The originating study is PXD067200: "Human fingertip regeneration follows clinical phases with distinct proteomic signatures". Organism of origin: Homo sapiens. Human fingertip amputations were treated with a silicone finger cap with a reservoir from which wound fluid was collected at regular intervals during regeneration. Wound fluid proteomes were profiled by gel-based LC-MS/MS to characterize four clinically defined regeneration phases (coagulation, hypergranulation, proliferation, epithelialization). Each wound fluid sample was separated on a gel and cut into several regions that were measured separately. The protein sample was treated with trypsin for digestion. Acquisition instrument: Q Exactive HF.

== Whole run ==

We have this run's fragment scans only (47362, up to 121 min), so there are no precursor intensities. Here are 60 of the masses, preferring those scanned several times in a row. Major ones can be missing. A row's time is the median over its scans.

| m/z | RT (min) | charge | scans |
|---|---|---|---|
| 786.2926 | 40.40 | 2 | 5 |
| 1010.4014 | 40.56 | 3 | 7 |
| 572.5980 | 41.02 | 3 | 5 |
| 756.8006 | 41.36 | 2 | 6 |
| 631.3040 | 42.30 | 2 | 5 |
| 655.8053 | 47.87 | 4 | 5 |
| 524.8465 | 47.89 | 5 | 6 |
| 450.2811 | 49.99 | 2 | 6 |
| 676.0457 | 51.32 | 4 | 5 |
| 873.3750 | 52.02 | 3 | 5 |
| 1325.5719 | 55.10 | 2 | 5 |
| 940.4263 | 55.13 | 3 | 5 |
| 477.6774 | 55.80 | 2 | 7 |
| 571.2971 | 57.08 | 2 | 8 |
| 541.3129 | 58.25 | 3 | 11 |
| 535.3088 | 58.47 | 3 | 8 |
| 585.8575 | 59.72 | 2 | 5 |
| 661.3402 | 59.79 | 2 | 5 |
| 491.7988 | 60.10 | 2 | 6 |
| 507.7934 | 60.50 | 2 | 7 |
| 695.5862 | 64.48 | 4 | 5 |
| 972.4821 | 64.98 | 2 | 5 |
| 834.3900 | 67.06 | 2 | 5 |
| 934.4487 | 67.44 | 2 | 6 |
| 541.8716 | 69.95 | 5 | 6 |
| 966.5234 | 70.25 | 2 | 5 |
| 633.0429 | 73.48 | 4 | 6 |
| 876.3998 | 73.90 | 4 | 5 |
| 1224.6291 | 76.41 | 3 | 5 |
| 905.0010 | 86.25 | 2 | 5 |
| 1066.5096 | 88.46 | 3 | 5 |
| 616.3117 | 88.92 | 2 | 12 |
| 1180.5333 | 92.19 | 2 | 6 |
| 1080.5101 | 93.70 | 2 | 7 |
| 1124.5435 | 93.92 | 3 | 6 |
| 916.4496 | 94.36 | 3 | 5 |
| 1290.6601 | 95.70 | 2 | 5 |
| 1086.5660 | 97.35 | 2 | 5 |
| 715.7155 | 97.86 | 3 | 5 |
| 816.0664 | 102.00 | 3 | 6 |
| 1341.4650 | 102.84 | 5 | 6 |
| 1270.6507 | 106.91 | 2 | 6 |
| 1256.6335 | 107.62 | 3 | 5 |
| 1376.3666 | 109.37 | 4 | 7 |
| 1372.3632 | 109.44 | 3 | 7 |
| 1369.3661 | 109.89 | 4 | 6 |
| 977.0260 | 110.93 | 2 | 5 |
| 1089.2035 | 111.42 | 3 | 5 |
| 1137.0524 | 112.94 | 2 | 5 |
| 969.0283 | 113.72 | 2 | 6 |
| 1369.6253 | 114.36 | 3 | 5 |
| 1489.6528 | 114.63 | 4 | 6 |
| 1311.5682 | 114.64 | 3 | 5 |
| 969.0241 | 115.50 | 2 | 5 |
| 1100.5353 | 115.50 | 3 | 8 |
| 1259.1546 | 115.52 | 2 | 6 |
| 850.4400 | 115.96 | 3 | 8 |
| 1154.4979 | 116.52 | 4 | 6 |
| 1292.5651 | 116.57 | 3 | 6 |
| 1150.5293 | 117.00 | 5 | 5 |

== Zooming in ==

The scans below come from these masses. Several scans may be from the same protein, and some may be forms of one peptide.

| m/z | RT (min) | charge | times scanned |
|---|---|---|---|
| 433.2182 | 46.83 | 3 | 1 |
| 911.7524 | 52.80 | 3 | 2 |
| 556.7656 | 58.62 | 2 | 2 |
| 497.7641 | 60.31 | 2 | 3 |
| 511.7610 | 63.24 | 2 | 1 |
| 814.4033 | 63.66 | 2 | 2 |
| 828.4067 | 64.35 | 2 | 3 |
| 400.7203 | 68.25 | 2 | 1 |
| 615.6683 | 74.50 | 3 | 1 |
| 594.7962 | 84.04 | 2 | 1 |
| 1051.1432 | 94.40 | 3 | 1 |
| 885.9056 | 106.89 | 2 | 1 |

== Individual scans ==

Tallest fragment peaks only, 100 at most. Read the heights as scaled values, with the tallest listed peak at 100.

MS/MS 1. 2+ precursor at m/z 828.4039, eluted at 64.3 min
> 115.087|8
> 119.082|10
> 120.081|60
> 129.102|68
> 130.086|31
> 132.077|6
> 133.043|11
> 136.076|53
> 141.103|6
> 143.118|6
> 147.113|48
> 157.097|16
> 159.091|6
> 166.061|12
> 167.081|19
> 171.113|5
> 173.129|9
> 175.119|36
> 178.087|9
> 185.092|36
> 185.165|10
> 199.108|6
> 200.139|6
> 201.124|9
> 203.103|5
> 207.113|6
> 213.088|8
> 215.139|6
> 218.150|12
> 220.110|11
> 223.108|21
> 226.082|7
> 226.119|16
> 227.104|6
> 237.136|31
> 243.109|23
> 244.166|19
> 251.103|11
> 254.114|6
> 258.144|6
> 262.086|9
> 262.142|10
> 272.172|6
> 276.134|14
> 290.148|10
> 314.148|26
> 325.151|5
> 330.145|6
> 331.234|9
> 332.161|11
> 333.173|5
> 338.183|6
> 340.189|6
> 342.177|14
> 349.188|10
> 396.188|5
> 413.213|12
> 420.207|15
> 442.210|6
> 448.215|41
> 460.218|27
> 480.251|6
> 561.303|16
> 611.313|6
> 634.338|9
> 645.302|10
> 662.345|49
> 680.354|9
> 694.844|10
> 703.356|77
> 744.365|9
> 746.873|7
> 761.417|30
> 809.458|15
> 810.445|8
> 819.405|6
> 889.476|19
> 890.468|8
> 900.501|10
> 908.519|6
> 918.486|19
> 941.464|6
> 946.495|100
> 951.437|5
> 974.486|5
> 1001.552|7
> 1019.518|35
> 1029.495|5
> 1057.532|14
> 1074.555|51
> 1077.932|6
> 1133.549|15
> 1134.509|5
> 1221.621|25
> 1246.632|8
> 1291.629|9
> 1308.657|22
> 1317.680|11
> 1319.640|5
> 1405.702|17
Possible sequences:
* YSPSFQGQVTIS(+27.99)ADK	85%
Protein: Immunoglobulin heavy variable 5-51 (IGHV5-51, A0A0C4DH38)
Fragment ions: 120.081 is immonium F | 129.102 is y1-H2O | 130.086 is y1-NH3 | 136.076 is immonium Y | 147.113 is y1 | 157.097 is internal SP-CO | 167.081 is internal SP-H2O | 173.129 is internal VT-CO | 185.092 is internal SP | 201.124 is internal VT | 215.139 is internal TI | 223.108 is a2 | 251.103 is b2 | 262.142 is y2 | 314.148 is internal QGQ | 330.145 is b3-H2O | 332.161 is internal PSF | 333.173 is y3 | 448.215 is y4 | 561.303 is y5 | 611.313 is y11++ | 645.302 is y6-NH3 | 662.345 is y6 | 694.844 is y13-NH3++ | 703.356 is y13++ | 746.873 is y14++ | 761.417 is y7 | 819.405 is parent-H2O++ | 889.476 is y8 | 946.495 is y9 | 1057.532 is y10-NH3 | 1074.555 is y10 | 1221.621 is y11 | 1291.629 is y12-NH3 | 1308.657 is y12 | 1405.702 is y13

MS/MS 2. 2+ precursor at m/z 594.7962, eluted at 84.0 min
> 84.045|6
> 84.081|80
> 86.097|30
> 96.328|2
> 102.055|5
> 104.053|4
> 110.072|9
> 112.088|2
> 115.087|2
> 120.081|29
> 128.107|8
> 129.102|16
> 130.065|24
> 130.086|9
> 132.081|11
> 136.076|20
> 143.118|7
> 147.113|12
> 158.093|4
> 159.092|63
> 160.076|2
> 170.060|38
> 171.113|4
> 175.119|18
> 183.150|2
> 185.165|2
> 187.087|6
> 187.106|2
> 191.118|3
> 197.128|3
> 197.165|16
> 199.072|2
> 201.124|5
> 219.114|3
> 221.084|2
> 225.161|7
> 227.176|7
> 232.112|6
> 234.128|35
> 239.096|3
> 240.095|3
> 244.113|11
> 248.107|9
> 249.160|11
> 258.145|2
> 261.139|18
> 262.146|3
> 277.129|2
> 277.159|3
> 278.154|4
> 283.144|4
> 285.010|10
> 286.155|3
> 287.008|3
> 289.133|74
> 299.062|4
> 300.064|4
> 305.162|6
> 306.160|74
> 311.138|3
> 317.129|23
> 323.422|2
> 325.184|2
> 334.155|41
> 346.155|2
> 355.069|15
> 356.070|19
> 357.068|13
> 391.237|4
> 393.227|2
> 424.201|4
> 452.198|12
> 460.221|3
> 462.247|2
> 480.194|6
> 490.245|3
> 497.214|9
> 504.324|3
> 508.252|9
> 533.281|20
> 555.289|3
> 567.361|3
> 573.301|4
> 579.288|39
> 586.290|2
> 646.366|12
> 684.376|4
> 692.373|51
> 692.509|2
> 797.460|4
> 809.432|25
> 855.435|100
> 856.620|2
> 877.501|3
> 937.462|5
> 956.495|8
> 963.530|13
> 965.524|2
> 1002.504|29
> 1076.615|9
Possible sequences:
* WFYIAS(+27.99)AFR	90%
Protein: Alpha-1-acid glycoprotein 1 (ORM1, P02763) (or a close relative)
Fragment ions: 86.097 is immonium L/I | 112.088 is immonium R-NH3 | 120.081 is immonium F | 136.076 is immonium Y | 158.093 is y1-NH3 | 159.092 is immonium W | 175.119 is y1 | 191.118 is internal AF-CO | 219.114 is internal AF | 283.144 is internal FY-CO | 305.162 is y2-NH3 | 306.160 is a2 | 311.138 is internal FY | 334.155 is b2 | 393.227 is y3 | 490.245 is y4-H2O | 497.214 is b3 | 508.252 is y4 | 579.288 is y5 | 692.373 is y6 | 855.435 is y7 | 1002.504 is y8

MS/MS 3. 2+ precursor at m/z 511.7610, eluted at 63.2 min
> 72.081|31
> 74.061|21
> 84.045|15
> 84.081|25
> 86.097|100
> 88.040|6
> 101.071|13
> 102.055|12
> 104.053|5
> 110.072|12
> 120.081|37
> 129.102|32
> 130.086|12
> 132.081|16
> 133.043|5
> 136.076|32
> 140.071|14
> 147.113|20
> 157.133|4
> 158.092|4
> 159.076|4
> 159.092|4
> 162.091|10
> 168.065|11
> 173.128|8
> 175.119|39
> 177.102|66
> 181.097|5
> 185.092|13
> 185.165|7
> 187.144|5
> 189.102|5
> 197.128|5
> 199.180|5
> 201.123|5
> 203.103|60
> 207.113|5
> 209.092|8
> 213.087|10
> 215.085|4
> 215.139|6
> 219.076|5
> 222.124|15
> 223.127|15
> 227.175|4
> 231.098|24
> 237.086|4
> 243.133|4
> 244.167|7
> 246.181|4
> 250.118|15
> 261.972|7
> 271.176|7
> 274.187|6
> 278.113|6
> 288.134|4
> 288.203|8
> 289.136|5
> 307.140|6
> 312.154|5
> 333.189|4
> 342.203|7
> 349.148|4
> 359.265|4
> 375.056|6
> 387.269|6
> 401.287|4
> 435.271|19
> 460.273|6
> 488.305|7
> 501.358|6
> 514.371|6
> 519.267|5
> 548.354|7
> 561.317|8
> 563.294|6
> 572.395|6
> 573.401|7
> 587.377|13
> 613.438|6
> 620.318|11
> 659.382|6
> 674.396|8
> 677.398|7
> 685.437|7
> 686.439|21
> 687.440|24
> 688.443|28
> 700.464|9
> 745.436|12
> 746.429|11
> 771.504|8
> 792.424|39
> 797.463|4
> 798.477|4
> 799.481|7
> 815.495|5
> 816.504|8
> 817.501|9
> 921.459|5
Possible sequences:
* TEDT(+27.99)IFLR	90%
Protein: Alpha-1-acid glycoprotein 1 (ORM1, P02763) (or a close relative)
Fragment ions: 74.061 is a1 | 84.045 is immonium E-H2O | 86.097 is immonium L/I | 88.040 is immonium D | 102.055 is immonium E | 120.081 is immonium F | 158.092 is y1-NH3 | 175.119 is y1 | 203.103 is a2 | 213.087 is b2-H2O | 231.098 is b2 | 271.176 is y2-NH3 | 288.203 is y2 | 435.271 is y3 | 548.354 is y4 | 659.382 is y5-H2O | 677.398 is y5 | 792.424 is y6 | 921.459 is y7

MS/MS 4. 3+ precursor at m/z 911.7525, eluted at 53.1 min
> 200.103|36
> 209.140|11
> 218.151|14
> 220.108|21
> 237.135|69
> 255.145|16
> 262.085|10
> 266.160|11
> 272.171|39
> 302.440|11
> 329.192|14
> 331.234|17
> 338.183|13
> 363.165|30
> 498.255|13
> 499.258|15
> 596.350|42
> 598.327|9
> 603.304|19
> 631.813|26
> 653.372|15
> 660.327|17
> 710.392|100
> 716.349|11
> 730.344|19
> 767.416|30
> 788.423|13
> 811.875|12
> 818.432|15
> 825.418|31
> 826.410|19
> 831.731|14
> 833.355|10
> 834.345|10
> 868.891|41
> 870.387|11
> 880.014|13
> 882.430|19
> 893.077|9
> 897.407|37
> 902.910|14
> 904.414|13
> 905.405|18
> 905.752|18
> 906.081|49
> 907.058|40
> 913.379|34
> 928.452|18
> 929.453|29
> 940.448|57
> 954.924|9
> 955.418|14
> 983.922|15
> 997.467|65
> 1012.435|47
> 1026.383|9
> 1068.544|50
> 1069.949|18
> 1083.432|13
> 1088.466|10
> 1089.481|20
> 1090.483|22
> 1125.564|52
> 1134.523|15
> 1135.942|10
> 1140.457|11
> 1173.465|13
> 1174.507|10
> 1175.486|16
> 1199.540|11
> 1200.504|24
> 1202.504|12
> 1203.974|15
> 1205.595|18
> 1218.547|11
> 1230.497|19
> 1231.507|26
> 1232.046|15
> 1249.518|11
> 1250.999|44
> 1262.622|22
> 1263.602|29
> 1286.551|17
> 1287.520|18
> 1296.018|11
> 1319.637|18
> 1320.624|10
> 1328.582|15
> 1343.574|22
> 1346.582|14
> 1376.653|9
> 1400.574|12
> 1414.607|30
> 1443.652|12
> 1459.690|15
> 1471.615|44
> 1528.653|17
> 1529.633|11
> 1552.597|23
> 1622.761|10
Possible sequences: no peptide assigned

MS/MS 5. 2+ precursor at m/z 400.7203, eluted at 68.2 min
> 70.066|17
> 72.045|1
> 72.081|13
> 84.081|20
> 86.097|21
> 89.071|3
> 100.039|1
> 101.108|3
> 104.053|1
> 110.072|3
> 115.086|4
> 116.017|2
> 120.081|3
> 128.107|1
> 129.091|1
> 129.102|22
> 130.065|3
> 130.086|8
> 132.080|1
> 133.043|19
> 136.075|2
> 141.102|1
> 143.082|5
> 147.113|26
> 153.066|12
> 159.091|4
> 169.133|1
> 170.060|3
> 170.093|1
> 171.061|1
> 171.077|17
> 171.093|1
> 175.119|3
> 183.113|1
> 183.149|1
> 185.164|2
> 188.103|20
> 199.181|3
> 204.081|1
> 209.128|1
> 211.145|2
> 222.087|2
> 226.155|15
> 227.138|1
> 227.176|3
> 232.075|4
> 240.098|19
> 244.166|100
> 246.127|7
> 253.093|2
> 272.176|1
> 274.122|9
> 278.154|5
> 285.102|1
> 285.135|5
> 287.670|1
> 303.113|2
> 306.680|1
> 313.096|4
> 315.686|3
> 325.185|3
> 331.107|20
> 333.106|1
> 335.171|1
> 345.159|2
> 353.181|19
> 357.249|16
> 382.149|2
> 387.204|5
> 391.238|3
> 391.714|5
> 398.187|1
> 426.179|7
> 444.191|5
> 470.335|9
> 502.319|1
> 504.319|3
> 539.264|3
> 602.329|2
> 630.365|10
Possible sequences:
* TPMNLPK	85%
Protein: Kelch-like protein 2 (KLHL2, O95198)
Fragment ions: 70.066 is immonium P | 84.081 is immonium K-NH3 | 86.097 is immonium L/I | 101.108 is immonium K | 104.053 is immonium M | 129.102 is y1-H2O | 130.086 is y1-NH3 | 147.113 is y1 | 226.155 is y2-H2O | 227.138 is y2-NH3 | 244.166 is y2 | 325.185 is internal NLP | 357.249 is y3 | 391.714 is parent-H2O++ | 426.179 is b4-H2O | 444.191 is b4 | 539.264 is b5-H2O | 602.329 is y5

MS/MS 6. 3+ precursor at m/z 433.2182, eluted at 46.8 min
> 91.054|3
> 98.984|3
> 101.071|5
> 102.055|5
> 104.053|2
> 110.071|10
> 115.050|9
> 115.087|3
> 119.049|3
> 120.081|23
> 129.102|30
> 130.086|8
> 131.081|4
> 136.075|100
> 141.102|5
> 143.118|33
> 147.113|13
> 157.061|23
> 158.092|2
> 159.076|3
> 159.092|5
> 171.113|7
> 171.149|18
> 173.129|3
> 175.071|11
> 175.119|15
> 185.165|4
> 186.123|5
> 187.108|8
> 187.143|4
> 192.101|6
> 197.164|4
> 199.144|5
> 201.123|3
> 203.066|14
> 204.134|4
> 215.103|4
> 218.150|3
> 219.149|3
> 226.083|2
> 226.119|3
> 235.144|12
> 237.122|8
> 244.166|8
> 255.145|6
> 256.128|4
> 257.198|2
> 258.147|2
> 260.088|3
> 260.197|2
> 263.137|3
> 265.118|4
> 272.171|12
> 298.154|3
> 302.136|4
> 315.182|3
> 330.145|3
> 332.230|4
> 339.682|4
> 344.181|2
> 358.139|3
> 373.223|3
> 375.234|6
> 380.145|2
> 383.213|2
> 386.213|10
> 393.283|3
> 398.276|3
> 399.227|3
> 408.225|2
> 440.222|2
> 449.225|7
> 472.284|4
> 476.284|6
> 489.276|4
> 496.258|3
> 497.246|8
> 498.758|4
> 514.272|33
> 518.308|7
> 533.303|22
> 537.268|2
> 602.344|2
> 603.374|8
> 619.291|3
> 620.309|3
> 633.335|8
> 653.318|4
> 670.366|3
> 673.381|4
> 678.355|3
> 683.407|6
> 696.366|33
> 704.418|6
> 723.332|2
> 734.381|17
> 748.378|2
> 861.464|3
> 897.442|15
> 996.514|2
Possible sequences:
* SDVVYTDWK(+57.02)K	70%
Protein: Alpha-1-acid glycoprotein 1 (ORM1, P02763), if the peptide is right
Fragment ions: 129.102 is y1-H2O | 130.086 is y1-NH3 | 136.075 is immonium Y | 147.113 is y1 | 159.092 is immonium W | 175.071 is a2 | 203.066 is b2 | 302.136 is b3 | 332.230 is y2 | 380.145 is internal YTD | 440.222 is y6-H2O++ | 449.225 is y6++ | 498.758 is y7++ | 518.308 is y3 | 633.335 is y4 | 734.381 is y5 | 897.442 is y6 | 996.514 is y7

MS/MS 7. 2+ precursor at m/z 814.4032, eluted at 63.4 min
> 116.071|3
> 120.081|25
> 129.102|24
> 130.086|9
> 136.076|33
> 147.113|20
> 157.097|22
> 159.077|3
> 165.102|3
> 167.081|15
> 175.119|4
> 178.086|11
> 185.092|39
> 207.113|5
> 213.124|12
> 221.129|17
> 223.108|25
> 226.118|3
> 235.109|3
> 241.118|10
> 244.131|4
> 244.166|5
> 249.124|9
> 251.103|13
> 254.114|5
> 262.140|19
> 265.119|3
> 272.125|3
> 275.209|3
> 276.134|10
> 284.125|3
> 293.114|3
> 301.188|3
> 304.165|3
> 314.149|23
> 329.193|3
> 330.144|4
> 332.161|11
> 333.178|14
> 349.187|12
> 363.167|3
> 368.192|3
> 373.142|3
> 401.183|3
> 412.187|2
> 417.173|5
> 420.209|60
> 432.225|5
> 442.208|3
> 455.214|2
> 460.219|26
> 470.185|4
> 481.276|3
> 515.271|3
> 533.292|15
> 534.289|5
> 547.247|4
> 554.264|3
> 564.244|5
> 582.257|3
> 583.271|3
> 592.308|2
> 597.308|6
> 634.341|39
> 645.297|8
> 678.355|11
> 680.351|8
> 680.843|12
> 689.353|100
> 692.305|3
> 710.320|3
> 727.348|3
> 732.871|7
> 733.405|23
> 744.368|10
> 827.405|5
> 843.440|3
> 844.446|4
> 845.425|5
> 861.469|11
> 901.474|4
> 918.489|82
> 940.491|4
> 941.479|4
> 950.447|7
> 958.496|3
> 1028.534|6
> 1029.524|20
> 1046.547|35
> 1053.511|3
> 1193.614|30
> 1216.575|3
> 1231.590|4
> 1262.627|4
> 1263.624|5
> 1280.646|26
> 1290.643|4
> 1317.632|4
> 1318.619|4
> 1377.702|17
Compared with scan 1, the neutral mass is about 28.00 Da lighter. Shared peaks include scan 1's b2, y1, y2 and y3. Shifted by that mass: that scan's y4 to 420.209, y5 to 533.292, y6 to 634.341, y7 to 733.405, y8 to 861.469.
Possible sequences:
* YSPSFQGQVTISADK	99%
Protein: Immunoglobulin heavy variable 5-51 (IGHV5-51, A0A0C4DH38)
Fragment ions: 120.081 is immonium F | 129.102 is y1-H2O | 130.086 is y1-NH3 | 136.076 is immonium Y | 147.113 is y1 | 157.097 is internal SP-CO | 159.077 is internal SA | 167.081 is internal SP-H2O | 185.092 is internal SP | 207.113 is internal SF-CO | 223.108 is a2 | 235.109 is internal SF | 244.131 is y2-H2O | 251.103 is b2 | 254.114 is internal SPS-H2O | 262.140 is y2 | 272.125 is internal SPS | 276.134 is internal FQ | 314.149 is internal PSF-H2O | 330.144 is b3-H2O | 332.161 is internal PSF | 333.178 is y3 | 363.167 is internal SFQ | 417.173 is b4-H2O | 420.209 is y4 | 460.219 is internal PSFQ | 533.292 is y5 | 554.264 is a5 | 564.244 is b5-H2O | 582.257 is b5 | 597.308 is y11++ | 634.341 is y6 | 645.297 is internal PSFQGQ | 680.351 is y13-H2O++ | 680.843 is y13-NH3++ | 689.353 is y13++ | 692.305 is b6-H2O | 710.320 is b6 | 732.871 is y14++ | 733.405 is y7 | 844.446 is y8-NH3 | 861.469 is y8 | 918.489 is y9 | 1028.534 is y10-H2O | 1029.524 is y10-NH3 | 1046.547 is y10 | 1193.614 is y11 | 1262.627 is y12-H2O | 1263.624 is y12-NH3 | 1280.646 is y12 | 1377.702 is y13

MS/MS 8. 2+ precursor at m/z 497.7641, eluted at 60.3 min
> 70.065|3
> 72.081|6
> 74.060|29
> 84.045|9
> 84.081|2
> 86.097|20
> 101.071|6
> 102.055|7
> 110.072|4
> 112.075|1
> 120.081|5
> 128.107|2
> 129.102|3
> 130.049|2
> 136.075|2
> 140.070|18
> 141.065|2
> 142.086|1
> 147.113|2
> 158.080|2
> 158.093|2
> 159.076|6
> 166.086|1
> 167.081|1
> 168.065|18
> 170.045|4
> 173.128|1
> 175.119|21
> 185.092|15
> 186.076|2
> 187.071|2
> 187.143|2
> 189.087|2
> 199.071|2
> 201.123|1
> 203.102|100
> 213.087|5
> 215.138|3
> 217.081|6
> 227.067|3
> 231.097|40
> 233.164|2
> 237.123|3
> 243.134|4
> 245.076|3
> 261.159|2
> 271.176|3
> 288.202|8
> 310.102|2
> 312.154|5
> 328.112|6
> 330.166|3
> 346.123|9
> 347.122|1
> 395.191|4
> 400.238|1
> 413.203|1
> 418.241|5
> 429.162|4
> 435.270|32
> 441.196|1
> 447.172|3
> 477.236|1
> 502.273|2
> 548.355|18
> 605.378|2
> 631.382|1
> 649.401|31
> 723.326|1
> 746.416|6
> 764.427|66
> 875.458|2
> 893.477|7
Against scan 3, the neutral mass is about 27.99 Da lighter. Recurring here: scan 3's b2, y1, y2, y3 and y4. Moved by the same mass: that scan's y5 to 649.401, y6 to 764.427, y7 to 893.477.
Possible sequences:
* TEDTIFLR	99%
Protein: Alpha-1-acid glycoprotein 1 (ORM1, P02763) (or a close relative)
Fragment ions: 74.060 is a1 | 84.045 is immonium E-H2O | 86.097 is immonium L/I | 102.055 is immonium E | 120.081 is immonium F | 158.093 is y1-NH3 | 175.119 is y1 | 187.143 is internal TI-CO | 189.087 is internal DT-CO | 199.071 is internal DT-H2O | 203.102 is a2 | 213.087 is b2-H2O | 215.138 is internal TI | 217.081 is internal DT | 227.067 is internal ED-H2O | 231.097 is b2 | 233.164 is internal IF-CO | 245.076 is internal ED | 261.159 is internal IF | 271.176 is y2-NH3 | 288.202 is y2 | 312.154 is internal DTI-H2O | 328.112 is b3-H2O | 330.166 is internal DTI | 346.123 is b3 | 418.241 is y3-NH3 | 429.162 is b4-H2O | 435.270 is y3 | 447.172 is b4 | 477.236 is internal DTIF | 548.355 is y4 | 649.401 is y5 | 746.416 is y6-H2O | 764.427 is y6 | 875.458 is y7-H2O | 893.477 is y7

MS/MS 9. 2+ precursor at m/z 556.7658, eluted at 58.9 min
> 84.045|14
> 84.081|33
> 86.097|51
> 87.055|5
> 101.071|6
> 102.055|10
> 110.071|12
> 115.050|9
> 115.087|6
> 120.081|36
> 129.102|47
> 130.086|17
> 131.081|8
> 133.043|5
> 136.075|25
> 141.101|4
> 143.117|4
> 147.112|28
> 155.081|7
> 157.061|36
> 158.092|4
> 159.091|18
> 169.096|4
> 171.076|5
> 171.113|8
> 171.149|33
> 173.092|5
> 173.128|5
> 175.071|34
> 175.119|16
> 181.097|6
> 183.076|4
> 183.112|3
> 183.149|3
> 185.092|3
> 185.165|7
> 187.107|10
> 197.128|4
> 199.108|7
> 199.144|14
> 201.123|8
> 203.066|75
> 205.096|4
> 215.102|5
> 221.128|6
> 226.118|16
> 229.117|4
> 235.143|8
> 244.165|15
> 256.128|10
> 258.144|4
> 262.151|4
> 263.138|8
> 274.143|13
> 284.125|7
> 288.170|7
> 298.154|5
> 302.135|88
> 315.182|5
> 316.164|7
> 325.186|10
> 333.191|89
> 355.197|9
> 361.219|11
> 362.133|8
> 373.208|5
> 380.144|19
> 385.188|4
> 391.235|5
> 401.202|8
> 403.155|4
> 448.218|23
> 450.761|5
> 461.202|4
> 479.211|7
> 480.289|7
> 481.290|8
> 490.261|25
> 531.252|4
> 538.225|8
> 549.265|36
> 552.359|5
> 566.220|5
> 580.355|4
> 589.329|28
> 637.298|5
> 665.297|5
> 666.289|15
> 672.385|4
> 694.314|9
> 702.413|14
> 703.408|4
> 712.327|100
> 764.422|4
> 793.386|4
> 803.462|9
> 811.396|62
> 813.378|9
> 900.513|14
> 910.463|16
Possible sequences:
* SDVVYTDWK	99%
Protein: Alpha-1-acid glycoprotein 1 (ORM1, P02763)
Fragment ions: 84.081 is immonium K-NH3 | 129.102 is y1-H2O | 130.086 is y1-NH3 | 136.075 is immonium Y | 147.112 is y1 | 159.091 is immonium W | 171.149 is internal VV-CO | 175.071 is a2 | 187.107 is internal DV-CO | 199.144 is internal VV | 203.066 is b2 | 215.102 is internal DV | 235.143 is internal VY-CO | 263.138 is internal VY | 284.125 is b3-H2O | 302.135 is b3 | 315.182 is y2-H2O | 316.164 is y2-NH3 | 333.191 is y2 | 362.133 is internal YTD-H2O | 373.208 is a4 | 380.144 is internal YTD | 401.202 is b4 | 448.218 is y3 | 479.211 is internal VYTD | 531.252 is y4-H2O | 549.265 is y4 | 566.220 is internal YTDW | 694.314 is y5-H2O | 712.327 is y5 | 793.386 is y6-H2O | 811.396 is y6 | 910.463 is y7

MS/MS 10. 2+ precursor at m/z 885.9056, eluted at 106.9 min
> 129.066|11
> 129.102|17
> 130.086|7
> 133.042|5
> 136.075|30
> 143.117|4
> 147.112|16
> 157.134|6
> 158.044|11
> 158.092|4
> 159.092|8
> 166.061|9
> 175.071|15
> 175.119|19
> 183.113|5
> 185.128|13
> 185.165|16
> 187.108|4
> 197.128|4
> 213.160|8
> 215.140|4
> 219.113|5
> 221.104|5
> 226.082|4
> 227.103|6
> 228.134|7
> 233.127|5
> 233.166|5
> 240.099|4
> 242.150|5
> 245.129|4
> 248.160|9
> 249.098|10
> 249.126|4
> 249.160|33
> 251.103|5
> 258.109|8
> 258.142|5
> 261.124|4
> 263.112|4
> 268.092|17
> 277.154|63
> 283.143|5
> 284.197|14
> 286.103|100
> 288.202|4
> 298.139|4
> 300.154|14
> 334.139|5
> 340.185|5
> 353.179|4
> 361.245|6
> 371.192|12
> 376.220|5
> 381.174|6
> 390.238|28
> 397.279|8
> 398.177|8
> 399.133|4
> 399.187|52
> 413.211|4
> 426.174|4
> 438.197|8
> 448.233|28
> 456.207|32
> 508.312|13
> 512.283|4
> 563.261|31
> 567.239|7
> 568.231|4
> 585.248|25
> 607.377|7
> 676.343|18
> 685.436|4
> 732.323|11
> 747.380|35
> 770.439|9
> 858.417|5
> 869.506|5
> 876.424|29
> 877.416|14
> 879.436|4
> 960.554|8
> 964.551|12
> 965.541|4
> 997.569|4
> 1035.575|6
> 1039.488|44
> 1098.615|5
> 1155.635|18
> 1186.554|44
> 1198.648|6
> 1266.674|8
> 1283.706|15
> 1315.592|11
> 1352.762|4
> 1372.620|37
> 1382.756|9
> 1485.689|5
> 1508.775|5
Possible sequences:
* (+27.99)-EQLGEFYEALDC(+57.02)LR	90%
Protein: Alpha-1-acid glycoprotein 1 (ORM1, P02763)
Fragment ions: 133.042 is immonium C(cam) | 136.075 is immonium Y | 157.134 is internal AL-CO | 158.044 is b1 | 158.092 is y1-NH3 | 175.119 is y1 | 185.128 is internal AL | 242.150 is internal QL | 258.109 is a2 | 268.092 is b2-H2O | 286.103 is b2 | 288.202 is y2 | 300.154 is internal LGE | 334.139 is internal GEF | 371.192 is a3 | 381.174 is b3-H2O | 399.187 is b3 | 438.197 is b4-H2O | 448.233 is y3 | 456.207 is b4 | 563.261 is y4 | 567.239 is b5-H2O | 568.231 is b5-NH3 | 585.248 is b5 | 676.343 is y5 | 732.323 is b6 | 747.380 is y6 | 858.417 is y7-H2O | 876.424 is y7 | 1039.488 is y8 | 1186.554 is y9 | 1315.592 is y10 | 1372.620 is y11 | 1485.689 is y12

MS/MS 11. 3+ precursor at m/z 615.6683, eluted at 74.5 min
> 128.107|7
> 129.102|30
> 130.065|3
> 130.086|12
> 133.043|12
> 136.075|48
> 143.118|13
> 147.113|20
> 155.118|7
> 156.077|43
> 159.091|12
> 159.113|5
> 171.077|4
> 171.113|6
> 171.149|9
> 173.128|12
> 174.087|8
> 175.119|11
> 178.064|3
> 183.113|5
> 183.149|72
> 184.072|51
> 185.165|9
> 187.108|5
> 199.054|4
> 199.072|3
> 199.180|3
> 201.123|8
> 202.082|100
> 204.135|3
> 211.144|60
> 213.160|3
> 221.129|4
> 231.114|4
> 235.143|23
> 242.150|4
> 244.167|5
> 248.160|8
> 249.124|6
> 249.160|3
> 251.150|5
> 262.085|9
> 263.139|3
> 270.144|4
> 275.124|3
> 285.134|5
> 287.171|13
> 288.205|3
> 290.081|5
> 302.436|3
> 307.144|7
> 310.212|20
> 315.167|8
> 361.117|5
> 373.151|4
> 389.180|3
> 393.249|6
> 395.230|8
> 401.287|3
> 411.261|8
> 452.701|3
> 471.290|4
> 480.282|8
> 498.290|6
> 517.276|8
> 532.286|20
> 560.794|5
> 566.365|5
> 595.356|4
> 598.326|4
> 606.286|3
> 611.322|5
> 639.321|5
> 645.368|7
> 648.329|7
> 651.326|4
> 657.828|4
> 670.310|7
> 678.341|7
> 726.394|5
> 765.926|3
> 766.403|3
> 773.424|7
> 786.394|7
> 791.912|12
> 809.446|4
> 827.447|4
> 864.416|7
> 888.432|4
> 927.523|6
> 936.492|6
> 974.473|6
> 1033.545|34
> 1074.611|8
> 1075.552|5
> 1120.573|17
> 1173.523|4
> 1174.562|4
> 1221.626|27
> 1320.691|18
Possible sequences:
* (+43.01)-TGIPIVTSPYQIHFTK	90%
Protein: Complement C3 (C3, Q2UVX4, Bos taurus), a common contaminant
Fragment ions: 129.102 is y1-H2O | 130.086 is y1-NH3 | 136.075 is immonium Y | 147.113 is y1 | 174.087 is a2 | 184.072 is b2-H2O | 202.082 is b2 | 248.160 is y2 | 287.171 is a3 | 310.212 is internal PIV | 315.167 is b3 | 389.180 is internal PYQ | 395.230 is y3 | 411.261 is internal PIVT | 498.290 is internal PIVTS | 517.276 is y8++ | 532.286 is y4 | 560.794 is y9++ | 611.322 is y10++ | 639.321 is internal PYQIH | 645.368 is y5 | 765.926 is y13++ | 773.424 is y6 | 786.394 is internal PYQIHF | 936.492 is y7 | 1033.545 is y8 | 1120.573 is y9 | 1221.626 is y10 | 1320.691 is y11

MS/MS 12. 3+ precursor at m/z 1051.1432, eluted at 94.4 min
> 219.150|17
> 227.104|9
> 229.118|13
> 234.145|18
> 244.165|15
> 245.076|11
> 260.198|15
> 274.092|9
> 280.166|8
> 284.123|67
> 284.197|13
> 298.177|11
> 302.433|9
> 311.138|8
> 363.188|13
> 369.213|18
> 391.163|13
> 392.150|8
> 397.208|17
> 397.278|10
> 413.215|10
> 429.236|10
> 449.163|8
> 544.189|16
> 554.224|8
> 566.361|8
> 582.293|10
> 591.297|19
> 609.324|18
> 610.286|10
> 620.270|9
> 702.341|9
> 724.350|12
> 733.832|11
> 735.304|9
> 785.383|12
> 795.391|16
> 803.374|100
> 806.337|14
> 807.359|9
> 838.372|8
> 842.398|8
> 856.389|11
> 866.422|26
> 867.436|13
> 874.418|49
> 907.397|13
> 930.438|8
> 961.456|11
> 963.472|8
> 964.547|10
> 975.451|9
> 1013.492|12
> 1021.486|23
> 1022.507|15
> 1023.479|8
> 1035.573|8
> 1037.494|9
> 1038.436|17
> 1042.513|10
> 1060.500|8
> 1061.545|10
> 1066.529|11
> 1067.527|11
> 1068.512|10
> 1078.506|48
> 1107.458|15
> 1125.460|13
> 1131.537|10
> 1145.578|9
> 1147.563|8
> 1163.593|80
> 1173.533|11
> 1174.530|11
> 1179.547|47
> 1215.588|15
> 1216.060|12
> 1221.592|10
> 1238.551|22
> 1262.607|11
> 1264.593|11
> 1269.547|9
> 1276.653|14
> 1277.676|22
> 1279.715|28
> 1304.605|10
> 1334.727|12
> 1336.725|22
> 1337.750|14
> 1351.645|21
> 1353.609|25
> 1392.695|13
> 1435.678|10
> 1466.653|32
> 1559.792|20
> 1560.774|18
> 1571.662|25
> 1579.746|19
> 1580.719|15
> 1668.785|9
Possible sequences:
* (+43.01)-YLGDQDATMSILDISMM(+15.99)TGFSPDVEDLK	20%
* (+43.01)-YLGDQDATMSILDISM(+15.99)MTGFSPDVEDLK	15%
Protein: Complement C3 (C3, Q2UVX4, Bos taurus), a common contaminant, if the peptide is right
Fragment ions for the first candidate: 260.198 is y2 | 620.270 is b5 | 735.304 is b6 | 806.337 is b7 | 907.397 is b8 | 1038.436 is b9 | 1107.458 is b10-H2O | 1125.460 is b10 | 1173.533 is y21++ | 1238.551 is b11 | 1351.645 is b12 | 1466.653 is b13 | 1579.746 is b14 | 1668.785 is y15-NH3

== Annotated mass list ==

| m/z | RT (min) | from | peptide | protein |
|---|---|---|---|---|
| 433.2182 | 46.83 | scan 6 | SDVVYTDWK(+57.02)K (uncertain) | ORM1, if the peptide is right |
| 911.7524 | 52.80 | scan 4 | no label | - |
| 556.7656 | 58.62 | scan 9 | SDVVYTDWK | ORM1 |
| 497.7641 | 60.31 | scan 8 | TEDTIFLR | ORM1 (or a close relative) |
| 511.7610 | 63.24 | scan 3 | TEDT(+27.99)IFLR | ORM1 (or a close relative) |
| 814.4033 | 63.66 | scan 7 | YSPSFQGQVTISADK | IGHV5-51 |
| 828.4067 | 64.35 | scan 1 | YSPSFQGQVTIS(+27.99)ADK | IGHV5-51 |
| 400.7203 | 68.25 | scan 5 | TPMNLPK | KLHL2 |
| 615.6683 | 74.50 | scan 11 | (+43.01)-TGIPIVTSPYQIHFTK | C3 of Bos taurus, a contaminant |
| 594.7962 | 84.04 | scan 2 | WFYIAS(+27.99)AFR | ORM1 (or a close relative) |
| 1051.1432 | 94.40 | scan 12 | (+43.01)-YLGDQDATMSILDISMM(+15.99)TGFSPDVEDLK (only a guess) | C3 of Bos taurus, a contaminant, if the peptide is right |
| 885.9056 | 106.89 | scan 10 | (+27.99)-EQLGEFYEALDC(+57.02)LR | ORM1 |

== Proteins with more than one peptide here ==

- Scans 2, 3, 8, 9 and 10: 4 peptides of Alpha-1-acid glycoprotein 1 (ORM1, P02763). These scans cover residues 43-51, 74-81, 154-167 and 171-179 of its 201 residues. 2 of the peptides could also come from a close relative. Scan 6 may belong here too.